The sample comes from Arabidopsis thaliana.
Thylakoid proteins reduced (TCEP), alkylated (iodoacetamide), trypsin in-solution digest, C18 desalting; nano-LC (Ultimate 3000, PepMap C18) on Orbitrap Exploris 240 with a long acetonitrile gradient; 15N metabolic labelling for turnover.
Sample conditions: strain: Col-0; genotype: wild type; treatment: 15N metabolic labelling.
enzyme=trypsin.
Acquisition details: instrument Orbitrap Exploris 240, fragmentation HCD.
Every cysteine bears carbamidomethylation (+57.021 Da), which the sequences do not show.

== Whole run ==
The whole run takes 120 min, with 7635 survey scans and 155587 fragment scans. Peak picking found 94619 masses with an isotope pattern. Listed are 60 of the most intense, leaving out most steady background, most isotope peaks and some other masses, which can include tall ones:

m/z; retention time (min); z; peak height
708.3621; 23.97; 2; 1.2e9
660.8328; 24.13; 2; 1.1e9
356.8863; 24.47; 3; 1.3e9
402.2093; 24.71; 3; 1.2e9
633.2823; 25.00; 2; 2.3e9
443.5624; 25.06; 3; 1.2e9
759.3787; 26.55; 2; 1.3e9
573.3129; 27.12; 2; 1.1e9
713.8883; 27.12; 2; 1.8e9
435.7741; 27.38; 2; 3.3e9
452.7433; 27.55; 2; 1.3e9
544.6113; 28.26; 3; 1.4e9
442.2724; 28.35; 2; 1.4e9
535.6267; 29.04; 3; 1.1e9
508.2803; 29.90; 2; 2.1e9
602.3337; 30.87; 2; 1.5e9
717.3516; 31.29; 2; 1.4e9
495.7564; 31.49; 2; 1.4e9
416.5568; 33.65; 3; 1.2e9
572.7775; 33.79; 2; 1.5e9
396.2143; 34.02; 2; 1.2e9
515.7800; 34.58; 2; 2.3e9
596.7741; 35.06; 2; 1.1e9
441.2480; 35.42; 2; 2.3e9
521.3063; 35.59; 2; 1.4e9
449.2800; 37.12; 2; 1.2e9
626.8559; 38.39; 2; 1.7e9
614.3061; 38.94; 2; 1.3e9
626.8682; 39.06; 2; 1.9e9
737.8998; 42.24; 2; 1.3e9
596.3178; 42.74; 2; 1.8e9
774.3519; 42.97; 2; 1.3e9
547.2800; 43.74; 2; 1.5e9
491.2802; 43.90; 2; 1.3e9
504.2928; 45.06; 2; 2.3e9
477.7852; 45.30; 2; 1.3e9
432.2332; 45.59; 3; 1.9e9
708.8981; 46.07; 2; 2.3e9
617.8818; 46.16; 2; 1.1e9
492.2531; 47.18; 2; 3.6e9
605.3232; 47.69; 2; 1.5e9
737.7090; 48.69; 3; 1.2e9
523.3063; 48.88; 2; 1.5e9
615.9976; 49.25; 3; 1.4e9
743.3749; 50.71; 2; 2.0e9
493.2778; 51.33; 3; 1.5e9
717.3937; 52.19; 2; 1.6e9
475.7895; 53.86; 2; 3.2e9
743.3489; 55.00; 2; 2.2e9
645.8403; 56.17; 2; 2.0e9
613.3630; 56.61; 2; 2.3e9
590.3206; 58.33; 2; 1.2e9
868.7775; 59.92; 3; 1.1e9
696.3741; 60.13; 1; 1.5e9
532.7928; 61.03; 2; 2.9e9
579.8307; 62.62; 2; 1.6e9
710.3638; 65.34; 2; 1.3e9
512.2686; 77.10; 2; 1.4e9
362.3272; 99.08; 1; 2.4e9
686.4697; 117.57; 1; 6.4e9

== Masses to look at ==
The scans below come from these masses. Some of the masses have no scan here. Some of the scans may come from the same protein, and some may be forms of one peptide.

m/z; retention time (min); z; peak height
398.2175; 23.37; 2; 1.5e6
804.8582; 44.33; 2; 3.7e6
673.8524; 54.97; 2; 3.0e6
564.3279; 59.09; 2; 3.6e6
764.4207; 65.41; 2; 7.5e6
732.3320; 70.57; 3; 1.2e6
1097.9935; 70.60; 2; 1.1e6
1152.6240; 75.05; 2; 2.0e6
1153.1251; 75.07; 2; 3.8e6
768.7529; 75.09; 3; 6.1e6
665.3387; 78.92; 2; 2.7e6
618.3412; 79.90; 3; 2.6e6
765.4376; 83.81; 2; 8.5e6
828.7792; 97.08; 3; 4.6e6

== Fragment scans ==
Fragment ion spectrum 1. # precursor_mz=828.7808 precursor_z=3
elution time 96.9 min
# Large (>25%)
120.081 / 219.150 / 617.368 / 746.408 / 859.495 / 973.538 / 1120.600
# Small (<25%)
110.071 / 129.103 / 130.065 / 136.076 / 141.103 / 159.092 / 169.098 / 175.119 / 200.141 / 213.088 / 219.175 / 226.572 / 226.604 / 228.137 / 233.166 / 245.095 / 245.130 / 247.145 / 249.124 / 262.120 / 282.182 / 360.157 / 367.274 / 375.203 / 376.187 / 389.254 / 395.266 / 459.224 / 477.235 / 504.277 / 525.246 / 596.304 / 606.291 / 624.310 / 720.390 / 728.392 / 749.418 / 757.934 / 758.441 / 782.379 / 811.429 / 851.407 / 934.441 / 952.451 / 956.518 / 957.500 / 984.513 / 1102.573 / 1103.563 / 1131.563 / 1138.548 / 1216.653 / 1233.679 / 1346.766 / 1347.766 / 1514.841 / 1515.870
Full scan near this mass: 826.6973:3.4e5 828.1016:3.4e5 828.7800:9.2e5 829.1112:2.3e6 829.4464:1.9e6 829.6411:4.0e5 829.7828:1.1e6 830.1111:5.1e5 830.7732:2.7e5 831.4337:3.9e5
Explained peaks: 175.12 is y1 +R; 389.25 is y3 +TL; 504.28 is y4 +D; 617.37 is y5 +L; 746.41 is y6 +E; 859.50 is y7 +L; 973.54 is y8 +N; 1120.60 is y9 +F; 1233.68 is y10 +L; 1346.77 is y11 +L; 1514.84 is y13 +PA; 757.93 is y13^2+; 247.15 is b2 +FV; 376.19 is b3 +E; 477.24 is b4 +T; 624.31 is b5 +F; 782.38 is b7 +AS; 1138.55 is b11; 728.39 is y6-H2O; 956.52 is y8-NH3; 1102.57 is y9-H2O; 1103.56 is y9-NH3; 1216.65 is y10-NH3; 749.42 is y13-NH3^2+; 459.22 is b4-H2O; 606.29 is b5-H2O; 851.41 is b8-H2O; 952.45 is b9-H2O; 219.15 is a2; 141.10 is int PA-CO; 169.10 is int PA; 200.14 is int NL-CO; 228.14 is int NL; 249.12 is int TF; 262.12 is int FN; 282.18 is int PAL; 375.20 is int LFN; 395.27 is int PALL; 120.08 is Imm-F; 758.44 is y13^2+ isotope; 1347.77 is y11 isotope
Candidate sequences:
* FVETFASSTPALLFNLELDTLR 99%
Protein: Protein LPA3 (LPA3, Q8H0W0)

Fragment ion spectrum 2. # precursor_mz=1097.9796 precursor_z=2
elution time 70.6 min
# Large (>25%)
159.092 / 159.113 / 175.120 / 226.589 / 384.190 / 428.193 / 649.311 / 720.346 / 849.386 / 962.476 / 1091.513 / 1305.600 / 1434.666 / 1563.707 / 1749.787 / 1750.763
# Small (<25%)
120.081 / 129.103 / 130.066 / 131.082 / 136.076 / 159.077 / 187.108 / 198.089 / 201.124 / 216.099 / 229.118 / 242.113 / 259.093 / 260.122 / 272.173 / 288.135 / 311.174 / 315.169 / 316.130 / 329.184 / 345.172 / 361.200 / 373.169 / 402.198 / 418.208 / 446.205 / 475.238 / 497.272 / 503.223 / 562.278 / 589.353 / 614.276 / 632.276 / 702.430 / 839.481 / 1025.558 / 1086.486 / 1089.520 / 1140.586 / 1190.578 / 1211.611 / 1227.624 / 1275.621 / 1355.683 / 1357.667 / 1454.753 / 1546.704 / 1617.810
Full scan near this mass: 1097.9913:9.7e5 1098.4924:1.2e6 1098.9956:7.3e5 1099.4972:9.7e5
Explained peaks: 175.12 is y1 +R; 361.20 is y2 +W; 475.24 is y3 +N; 562.28 is y4 +S; 649.31 is y5 +S; 720.35 is y6 +A; 849.39 is y7 +E; 962.48 is y8 +L; 1091.51 is y9 +E; 1190.58 is y10 +V; 1305.60 is y11 +D; 1434.67 is y12 +E; 1563.71 is y13 +E; 1749.79 is y14 +W; 159.08 is b2 +SA; 260.12 is b3 +T; 446.21 is b4 +W; 632.28 is b5 +W; 242.11 is b3-H2O; 428.19 is b4-H2O; 614.28 is b5-H2O; 131.08 is a2; 418.21 is a4; 201.12 is int VE-CO; 229.12 is int VE; 259.09 is int EE; 288.14 is int TW; 316.13 is int WE; 345.17 is int WW-CO; 373.17 is int WW; 159.09 is Imm-W
Candidate sequences:
* SATWWEEDVELEASSNWR 90%
Protein: Protein LPA3 (LPA3, Q8H0W0)

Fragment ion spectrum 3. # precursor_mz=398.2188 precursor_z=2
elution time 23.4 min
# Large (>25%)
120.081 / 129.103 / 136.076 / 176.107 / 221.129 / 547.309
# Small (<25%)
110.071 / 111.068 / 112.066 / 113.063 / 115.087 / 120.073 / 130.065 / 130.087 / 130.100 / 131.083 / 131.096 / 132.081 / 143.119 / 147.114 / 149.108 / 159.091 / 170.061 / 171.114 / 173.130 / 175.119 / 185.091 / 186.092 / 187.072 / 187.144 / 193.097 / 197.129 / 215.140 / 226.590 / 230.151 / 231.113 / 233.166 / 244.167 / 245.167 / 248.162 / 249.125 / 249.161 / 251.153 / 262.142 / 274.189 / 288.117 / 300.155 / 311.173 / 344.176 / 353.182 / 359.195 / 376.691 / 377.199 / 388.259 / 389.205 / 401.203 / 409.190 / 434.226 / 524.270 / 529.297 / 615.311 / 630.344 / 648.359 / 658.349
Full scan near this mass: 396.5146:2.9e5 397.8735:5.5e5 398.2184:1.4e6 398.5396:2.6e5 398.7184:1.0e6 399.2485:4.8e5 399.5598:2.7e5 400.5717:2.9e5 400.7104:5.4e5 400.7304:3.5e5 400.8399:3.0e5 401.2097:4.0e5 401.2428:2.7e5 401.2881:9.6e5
Explained peaks: 147.11 is y1 +K; 248.16 is y2 +T; 434.23 is y4 +GE; 547.31 is y5 +L; 648.36 is y6 +T; 249.13 is b2 +FT; 129.10 is y1-H2O; 130.09 is y1-NH3; 230.15 is y2-H2O; 359.20 is y3-H2O; 529.30 is y5-H2O; 630.34 is y6-H2O; 231.11 is b2-H2O; 221.13 is a2; 143.12 is int LG-CO; 171.11 is int LG; 187.07 is int GE; 187.14 is int TL-CO; 197.13 is int TL-H2O; 215.14 is int TL; 300.16 is int LGE; 401.20 is int TLGE; 120.08 is Imm-F
Candidate sequences:
* FTLGETK 99%
Protein: Protein LPA3 (LPA3, Q8H0W0)

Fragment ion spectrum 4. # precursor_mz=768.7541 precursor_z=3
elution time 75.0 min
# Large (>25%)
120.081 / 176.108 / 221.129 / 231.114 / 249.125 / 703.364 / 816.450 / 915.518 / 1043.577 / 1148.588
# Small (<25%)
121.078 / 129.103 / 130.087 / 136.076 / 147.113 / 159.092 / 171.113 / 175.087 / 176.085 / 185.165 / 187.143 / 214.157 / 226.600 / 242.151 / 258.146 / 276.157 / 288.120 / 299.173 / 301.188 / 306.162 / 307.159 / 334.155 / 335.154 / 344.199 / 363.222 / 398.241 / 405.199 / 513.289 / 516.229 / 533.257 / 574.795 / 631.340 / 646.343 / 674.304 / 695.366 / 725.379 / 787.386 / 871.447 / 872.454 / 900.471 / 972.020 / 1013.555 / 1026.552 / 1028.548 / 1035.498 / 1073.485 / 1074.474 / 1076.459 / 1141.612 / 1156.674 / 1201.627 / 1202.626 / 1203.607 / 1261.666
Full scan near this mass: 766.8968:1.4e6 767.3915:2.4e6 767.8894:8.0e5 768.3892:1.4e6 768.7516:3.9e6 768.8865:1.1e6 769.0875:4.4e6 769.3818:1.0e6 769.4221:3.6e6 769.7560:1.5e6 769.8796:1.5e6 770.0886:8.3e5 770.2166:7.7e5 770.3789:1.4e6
Explained peaks: 147.11 is y1 +K; 276.16 is y2 +E; 405.20 is y3 +E; 533.26 is y4 +Q; 646.34 is y5 +L; 703.36 is y6 +G; 816.45 is y7 +L; 915.52 is y8 +V; 1043.58 is y9 +Q; 972.02 is y17^2+; 249.13 is b2 +FT; 1035.50 is b9; 1148.59 is b10 +L; 574.80 is b10^2+; 1261.67 is b11 +L; 631.34 is b11^2+; 695.37 is b12^2+ +Q; 129.10 is y1-H2O; 130.09 is y1-NH3; 258.15 is y2-H2O; 516.23 is y4-NH3; 1026.55 is y9-NH3; 513.29 is y9-H2O^2+; 231.11 is b2-H2O; 344.20 is b3-H2O; 221.13 is a2; 171.11 is int LG; 214.16 is int LQ-CO; 242.15 is int LQ; 288.12 is int GET; 299.17 is int GLQ; 398.24 is int QVLG; 120.08 is Imm-F
Candidate sequences:
* FTLGETKEELLQVLGLQEEK 99%
Protein: Protein LPA3 (LPA3, Q8H0W0)

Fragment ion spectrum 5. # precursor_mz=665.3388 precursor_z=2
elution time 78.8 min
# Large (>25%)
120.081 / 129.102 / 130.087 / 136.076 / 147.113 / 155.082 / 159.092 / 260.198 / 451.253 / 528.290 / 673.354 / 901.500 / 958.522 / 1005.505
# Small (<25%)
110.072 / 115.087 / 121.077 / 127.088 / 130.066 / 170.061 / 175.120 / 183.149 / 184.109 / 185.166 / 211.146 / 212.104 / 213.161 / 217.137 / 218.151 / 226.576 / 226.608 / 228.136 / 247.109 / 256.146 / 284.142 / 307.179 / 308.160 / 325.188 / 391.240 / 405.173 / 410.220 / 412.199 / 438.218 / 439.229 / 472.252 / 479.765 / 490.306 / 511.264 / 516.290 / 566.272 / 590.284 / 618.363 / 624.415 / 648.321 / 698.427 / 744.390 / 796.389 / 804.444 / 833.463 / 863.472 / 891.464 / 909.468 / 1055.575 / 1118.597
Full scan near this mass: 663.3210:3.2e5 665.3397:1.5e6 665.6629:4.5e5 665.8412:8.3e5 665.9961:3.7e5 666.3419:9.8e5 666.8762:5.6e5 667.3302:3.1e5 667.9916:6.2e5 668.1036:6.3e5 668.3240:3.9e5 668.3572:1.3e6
Explained peaks: 147.11 is y1 +K; 260.20 is y2 +L; 391.24 is y3 +M; 490.31 is y4 +V; 618.36 is y5 +Q; 804.44 is y6 +W; 901.50 is y7 +P; 451.25 is y7^2+; 958.52 is y8 +G; 479.77 is y8^2+; 1055.58 is y9 +P; 528.29 is y9^2+; 129.10 is y1-H2O; 130.09 is y1-NH3; 247.11 is a2; 127.09 is int PG-CO; 155.08 is int PG; 228.14 is int QV; 256.15 is int PW-CO; 284.14 is int PW; 412.20 is int PWQ; 438.22 is int PGPW; 566.27 is int PGPWQ; 136.08 is Imm-Y; 159.09 is Imm-W
Candidate sequences:
* [-17.0265]-QYPGPWQVMLK 99%
Protein: Protein LPA3 (LPA3, Q8H0W0)

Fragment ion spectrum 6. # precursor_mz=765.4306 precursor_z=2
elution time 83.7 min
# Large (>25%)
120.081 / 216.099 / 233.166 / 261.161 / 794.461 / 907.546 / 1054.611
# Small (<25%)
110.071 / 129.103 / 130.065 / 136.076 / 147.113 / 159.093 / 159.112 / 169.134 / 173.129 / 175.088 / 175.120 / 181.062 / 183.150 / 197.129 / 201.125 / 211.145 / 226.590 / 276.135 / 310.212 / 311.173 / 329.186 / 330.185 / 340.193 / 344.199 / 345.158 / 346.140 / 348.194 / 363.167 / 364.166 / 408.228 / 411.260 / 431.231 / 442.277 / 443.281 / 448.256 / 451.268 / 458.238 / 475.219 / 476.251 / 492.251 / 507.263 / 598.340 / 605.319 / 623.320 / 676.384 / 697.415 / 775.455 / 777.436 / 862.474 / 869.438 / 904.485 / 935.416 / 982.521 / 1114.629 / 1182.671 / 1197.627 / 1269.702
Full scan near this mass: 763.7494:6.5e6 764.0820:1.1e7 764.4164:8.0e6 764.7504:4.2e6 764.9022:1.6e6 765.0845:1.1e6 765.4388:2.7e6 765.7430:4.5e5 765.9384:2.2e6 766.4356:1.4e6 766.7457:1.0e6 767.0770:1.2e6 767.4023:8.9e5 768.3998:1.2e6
Explained peaks: 175.12 is y1 +R; 451.27 is y3 +YI; 598.34 is y4 +F; 794.46 is y6 +PV; 907.55 is y7 +I; 1054.61 is y8 +F; 1182.67 is y9 +Q; 1269.70 is y10 +S; 261.16 is b2 +FL; 348.19 is b3 +S; 476.25 is b4 +Q; 623.32 is b5 +F; 777.44 is y6-NH3; 330.19 is b3-H2O; 458.24 is b4-H2O; 233.17 is a2; 448.26 is a4; 169.13 is int PV-CO; 173.13 is int LS-CO; 183.15 is int IP-CO; 197.13 is int PV; 201.13 is int LS; 211.15 is int IP; 216.10 is int SQ; 276.14 is int QF; 310.21 is int IPV; 311.17 is int LSQ-H2O; 329.19 is int LSQ; 344.20 is int PVF; 345.16 is int SQF-H2O; 363.17 is int SQF; 507.26 is int PVFY; 120.08 is Imm-F; 136.08 is Imm-Y
Candidate sequences:
* FLSQFIPVFYIR 99%
Protein: Protein LPA3 (LPA3, Q8H0W0)

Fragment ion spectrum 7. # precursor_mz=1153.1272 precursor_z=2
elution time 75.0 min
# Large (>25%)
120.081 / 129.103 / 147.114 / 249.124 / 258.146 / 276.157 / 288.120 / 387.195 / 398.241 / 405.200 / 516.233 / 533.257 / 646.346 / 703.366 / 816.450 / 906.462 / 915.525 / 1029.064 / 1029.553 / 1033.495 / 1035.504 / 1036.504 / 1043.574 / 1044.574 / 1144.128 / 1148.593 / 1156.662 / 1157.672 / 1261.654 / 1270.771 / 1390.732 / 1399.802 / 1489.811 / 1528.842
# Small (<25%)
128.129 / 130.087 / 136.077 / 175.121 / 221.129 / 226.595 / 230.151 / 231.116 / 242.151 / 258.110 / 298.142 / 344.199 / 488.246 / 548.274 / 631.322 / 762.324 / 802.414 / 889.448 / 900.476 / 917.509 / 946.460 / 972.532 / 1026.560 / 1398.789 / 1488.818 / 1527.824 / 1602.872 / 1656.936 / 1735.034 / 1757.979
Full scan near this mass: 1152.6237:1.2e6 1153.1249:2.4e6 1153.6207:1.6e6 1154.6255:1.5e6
Explained peaks: 147.11 is y1 +K; 276.16 is y2 +E; 405.20 is y3 +E; 533.26 is y4 +Q; 646.35 is y5 +L; 703.37 is y6 +G; 816.45 is y7 +L; 915.53 is y8 +V; 1043.57 is y9 +Q; 1156.66 is y10 +L; 1398.79 is y12 +EL; 1527.82 is y13 +E; 249.12 is b2 +FT; 548.27 is b5 +LGE; 906.46 is b8 +TKE; 1035.50 is b9 +E; 1148.59 is b10 +L; 1488.82 is b13 +LQV; 129.10 is y1-H2O; 130.09 is y1-NH3; 258.15 is y2-H2O; 387.20 is y3-H2O; 516.23 is y4-NH3; 1026.56 is y9-NH3; 231.12 is b2-H2O; 344.20 is b3-H2O; 221.13 is a2; 1144.13 is parent-NH3^2+; 230.15 is int TK; 242.15 is int LQ; 258.11 is int QE; 288.12 is int GET; 398.24 is int QVLG; 120.08 is Imm-F; 1036.50 is b9 isotope; 1044.57 is y9 isotope; 1157.67 is y10 isotope; 1399.80 is y12 isotope; 1489.81 is b13 isotope
Candidate sequences:
* FTLGETKEELLQVLGLQEEK isolated at M+1 99%
Protein: Protein LPA3 (LPA3, Q8H0W0)

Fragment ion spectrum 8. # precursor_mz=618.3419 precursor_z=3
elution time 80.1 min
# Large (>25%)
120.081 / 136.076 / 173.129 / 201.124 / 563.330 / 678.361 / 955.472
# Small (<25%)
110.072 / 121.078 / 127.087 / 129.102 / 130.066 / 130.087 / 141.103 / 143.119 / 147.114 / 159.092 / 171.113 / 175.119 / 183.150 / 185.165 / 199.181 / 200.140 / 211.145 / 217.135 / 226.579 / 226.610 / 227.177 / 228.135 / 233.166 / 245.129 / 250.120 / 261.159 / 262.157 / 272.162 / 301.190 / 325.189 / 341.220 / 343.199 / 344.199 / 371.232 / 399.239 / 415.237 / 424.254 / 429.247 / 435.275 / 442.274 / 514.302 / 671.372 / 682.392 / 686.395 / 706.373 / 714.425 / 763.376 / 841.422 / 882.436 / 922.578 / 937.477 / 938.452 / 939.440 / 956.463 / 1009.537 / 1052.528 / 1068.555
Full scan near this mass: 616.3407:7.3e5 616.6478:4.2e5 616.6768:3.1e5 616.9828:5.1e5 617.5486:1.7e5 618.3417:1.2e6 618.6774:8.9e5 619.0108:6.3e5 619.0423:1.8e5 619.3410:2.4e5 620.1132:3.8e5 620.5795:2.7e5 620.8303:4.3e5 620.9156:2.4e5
Explained peaks: 175.12 is y1 +R; 435.28 is y3 +LF; 563.33 is y5 +GA; 678.36 is y6 +N[+0.9840]; 841.42 is y7 +Y; 955.47 is y8 +N; 1068.56 is y9 +L; 706.37 is y12^2+ +PFV; 201.12 is b2 +TV; 272.16 is b3 +A; 371.23 is b4 +V; 442.27 is b5 +A; 686.40 is b7 +PF; 938.45 is y8-NH3; 424.25 is b5-H2O; 173.13 is a2; 143.12 is int VA-CO; 171.11 is int VA; 200.14 is int LN-CO; 217.14 is int PF-CO; 228.14 is int LN; 233.17 is int LF-CO; 245.13 is int PF; 261.16 is int LF; 341.22 is int VAVA; 344.20 is int PFV; 415.24 is int VAPF; 120.08 is Imm-F; 136.08 is Imm-Y
Candidate sequences:
* TVAVAPFVLNYN[+0.9840]GALFR 99%
Protein: Protein LPA3 (LPA3, Q8H0W0)

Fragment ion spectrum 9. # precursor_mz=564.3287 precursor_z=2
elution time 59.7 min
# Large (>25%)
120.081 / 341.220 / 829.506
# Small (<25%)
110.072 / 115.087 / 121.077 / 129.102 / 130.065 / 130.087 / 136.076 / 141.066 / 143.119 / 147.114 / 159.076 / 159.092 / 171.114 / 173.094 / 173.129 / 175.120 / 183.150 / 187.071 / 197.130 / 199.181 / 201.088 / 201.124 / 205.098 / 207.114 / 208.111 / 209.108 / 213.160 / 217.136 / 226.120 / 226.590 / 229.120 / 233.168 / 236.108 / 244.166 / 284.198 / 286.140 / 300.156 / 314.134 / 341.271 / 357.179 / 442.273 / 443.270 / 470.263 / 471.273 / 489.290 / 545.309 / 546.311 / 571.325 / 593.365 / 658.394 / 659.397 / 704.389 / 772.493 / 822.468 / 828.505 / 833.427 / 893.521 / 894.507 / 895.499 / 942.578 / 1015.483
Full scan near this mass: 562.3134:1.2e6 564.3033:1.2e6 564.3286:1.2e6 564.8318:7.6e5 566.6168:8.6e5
Explained peaks: 147.11 is y1 +K; 244.17 is y2 +P; 341.22 is y3 +P; 545.31 is y5 +GF; 658.39 is y6 +L; 828.51 is y8 +GL; 187.07 is b2 +AD; 300.16 is b3 +L; 357.18 is b4 +G; 470.26 is b5 +L; 129.10 is y1-H2O; 130.09 is y1-NH3; 159.08 is a2; 284.20 is int LGL; 286.14 is int DLG; 120.08 is Imm-F
Candidate sequences:
* ADLGLLGFPPK 99%
Protein: Protein LPA3 (LPA3, Q8H0W0)

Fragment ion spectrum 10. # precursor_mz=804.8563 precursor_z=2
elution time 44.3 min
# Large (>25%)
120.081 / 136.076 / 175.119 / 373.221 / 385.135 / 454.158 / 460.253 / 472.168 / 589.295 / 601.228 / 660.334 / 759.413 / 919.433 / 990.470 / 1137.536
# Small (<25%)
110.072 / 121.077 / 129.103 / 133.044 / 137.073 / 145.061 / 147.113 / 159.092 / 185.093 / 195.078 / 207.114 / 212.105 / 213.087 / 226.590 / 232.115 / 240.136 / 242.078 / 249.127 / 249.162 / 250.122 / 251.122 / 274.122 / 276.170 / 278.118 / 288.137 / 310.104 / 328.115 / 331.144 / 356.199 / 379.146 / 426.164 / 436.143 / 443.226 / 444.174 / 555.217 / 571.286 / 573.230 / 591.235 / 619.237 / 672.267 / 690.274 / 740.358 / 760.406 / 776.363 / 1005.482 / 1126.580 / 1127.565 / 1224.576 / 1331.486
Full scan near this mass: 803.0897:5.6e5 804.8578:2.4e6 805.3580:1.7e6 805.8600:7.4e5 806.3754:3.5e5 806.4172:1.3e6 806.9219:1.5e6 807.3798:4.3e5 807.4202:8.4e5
Explained peaks: 175.12 is y1 +R; 276.17 is y2 +T; 373.22 is y3 +P; 460.25 is y4 +S; 589.30 is y5 +E; 660.33 is y6 +A; 919.43 is y8 +CV; 990.47 is y9 +A; 1137.54 is y10 +F; 1224.58 is y11 +S; 213.09 is b2 +[-17.0265]-QT; 328.12 is b3 +D; 385.14 is b4 +G; 472.17 is b5 +S; 619.24 is b6 +F; 690.27 is b7 +A; 443.23 is y4-NH3; 571.29 is y5-H2O; 195.08 is b2-H2O; 310.10 is b3-H2O; 454.16 is b5-H2O; 601.23 is b6-H2O; 672.27 is b7-H2O; 185.09 is a2; 444.17 is a5; 145.06 is int GS; 331.14 is int ACV; 379.15 is int FAC; 120.08 is Imm-F; 133.04 is Imm-C(cam)
Candidate sequences:
* [-17.0265]-QTDGSFACVAESPTR 99%
Protein: Protein LPA3 (LPA3, Q8H0W0)

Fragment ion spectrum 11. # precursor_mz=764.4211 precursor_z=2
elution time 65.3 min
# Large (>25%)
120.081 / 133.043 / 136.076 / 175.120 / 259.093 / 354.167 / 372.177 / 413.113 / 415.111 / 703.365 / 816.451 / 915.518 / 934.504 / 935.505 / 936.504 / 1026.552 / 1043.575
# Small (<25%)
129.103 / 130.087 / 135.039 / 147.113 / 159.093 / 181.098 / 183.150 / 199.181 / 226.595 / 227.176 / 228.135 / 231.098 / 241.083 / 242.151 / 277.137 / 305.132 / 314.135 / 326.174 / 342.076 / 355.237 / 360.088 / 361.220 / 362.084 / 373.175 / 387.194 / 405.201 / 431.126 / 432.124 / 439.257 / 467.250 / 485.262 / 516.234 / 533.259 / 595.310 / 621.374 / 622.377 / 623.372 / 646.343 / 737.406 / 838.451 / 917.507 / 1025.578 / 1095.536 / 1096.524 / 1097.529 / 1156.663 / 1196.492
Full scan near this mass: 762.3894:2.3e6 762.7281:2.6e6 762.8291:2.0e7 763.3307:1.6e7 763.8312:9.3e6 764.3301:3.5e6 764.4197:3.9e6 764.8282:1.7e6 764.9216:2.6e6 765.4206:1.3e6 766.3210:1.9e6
Compared with scan 4, this peptide measures about 776.41 Da lighter. Recurring here: that scan's y1, y3, y4, y5, y6, y7, y8 and y9. Shifted by that mass: scan 4's b10 to 372.18 (b3 here), b11 to 485.26 (b4 here).
Explained peaks: 147.11 is y1 +K; 405.20 is y3 +EE; 533.26 is y4 +Q; 646.34 is y5 +L; 703.37 is y6 +G; 816.45 is y7 +L; 915.52 is y8 +V; 1043.58 is y9 +Q; 1156.66 is y10 +L; 259.09 is b2 +EE; 372.18 is b3 +L; 485.26 is b4 +L; 129.10 is y1-H2O; 130.09 is y1-NH3; 516.23 is y4-NH3; 1026.55 is y9-NH3; 241.08 is b2-H2O; 354.17 is b3-H2O; 467.25 is b4-H2O; 595.31 is b5-H2O; 231.10 is a2; 199.18 is int LL-CO; 227.18 is int LL; 228.14 is int QV; 242.15 is int LQ; 355.24 is int LLQ
Candidate sequences:
* EELLQVLGLQEEK 99%
Protein: Protein LPA3 (LPA3, Q8H0W0)

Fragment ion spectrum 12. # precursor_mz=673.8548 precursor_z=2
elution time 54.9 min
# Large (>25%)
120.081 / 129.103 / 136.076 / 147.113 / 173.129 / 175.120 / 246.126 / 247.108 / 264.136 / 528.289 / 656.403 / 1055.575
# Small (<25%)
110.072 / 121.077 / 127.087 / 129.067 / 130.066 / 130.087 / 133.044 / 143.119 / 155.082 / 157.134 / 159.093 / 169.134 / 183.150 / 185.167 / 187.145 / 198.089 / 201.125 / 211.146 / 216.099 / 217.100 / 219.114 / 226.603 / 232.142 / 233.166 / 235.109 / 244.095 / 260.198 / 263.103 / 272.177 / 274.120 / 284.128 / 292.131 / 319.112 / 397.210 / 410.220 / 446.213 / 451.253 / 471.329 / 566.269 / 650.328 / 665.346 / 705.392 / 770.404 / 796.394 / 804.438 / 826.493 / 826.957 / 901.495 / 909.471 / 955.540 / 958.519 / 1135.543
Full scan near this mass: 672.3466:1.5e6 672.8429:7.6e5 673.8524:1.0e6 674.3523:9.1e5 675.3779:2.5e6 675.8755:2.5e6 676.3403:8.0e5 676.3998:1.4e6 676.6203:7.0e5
Relative to scan 5, the neutral mass is about 17.03 Da heavier. Recurring here: that scan's y1, y2, y6, y7, y7^2+, y8, y9 and y9^2+.
Explained peaks: 147.11 is y1 +K; 260.20 is y2 +L; 804.44 is y6; 901.50 is y7 +P; 451.25 is y7^2+; 958.52 is y8 +G; 1055.58 is y9 +P; 528.29 is y9^2+; 292.13 is b2 +QY; 129.10 is y1-H2O; 130.09 is y1-NH3; 274.12 is b2-H2O; 264.14 is a2; 665.35 is parent-NH3^2+; 566.27 is int PGPWQ; 136.08 is Imm-Y; 159.09 is Imm-W
Candidate sequences:
* QYPGPWQVMLK 99%
Protein: Protein LPA3 (LPA3, Q8H0W0)

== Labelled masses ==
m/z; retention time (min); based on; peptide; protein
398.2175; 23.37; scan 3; FTLGETK; LPA3
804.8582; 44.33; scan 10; [-17.0265]-QTDGSFACVAESPTR; LPA3
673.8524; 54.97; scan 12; QYPGPWQVMLK; LPA3
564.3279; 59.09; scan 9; ADLGLLGFPPK; LPA3
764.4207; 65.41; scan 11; EELLQVLGLQEEK; LPA3
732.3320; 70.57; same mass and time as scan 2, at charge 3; SATWWEEDVELEASSNWR; LPA3
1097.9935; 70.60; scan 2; SATWWEEDVELEASSNWR; LPA3
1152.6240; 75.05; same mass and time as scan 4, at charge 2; FTLGETKEELLQVLGLQEEK; LPA3
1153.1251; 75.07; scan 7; FTLGETKEELLQVLGLQEEK isolated at M+1; LPA3
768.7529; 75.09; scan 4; FTLGETKEELLQVLGLQEEK; LPA3
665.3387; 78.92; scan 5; [-17.0265]-QYPGPWQVMLK; LPA3
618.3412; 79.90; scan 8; TVAVAPFVLNYN[+0.9840]GALFR; LPA3
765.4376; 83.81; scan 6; FLSQFIPVFYIR; LPA3
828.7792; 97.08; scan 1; FVETFASSTPALLFNLELDTLR; LPA3

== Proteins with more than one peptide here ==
- Scans 1, 2, 3, 4, 5, 6, 7, 8, 9, 10, 11 and 12: 10 peptides of Protein LPA3 (LPA3, Q8H0W0). These scans cover residues 209-241, 247-258, 265-327 and 340-357 of its 358 residues.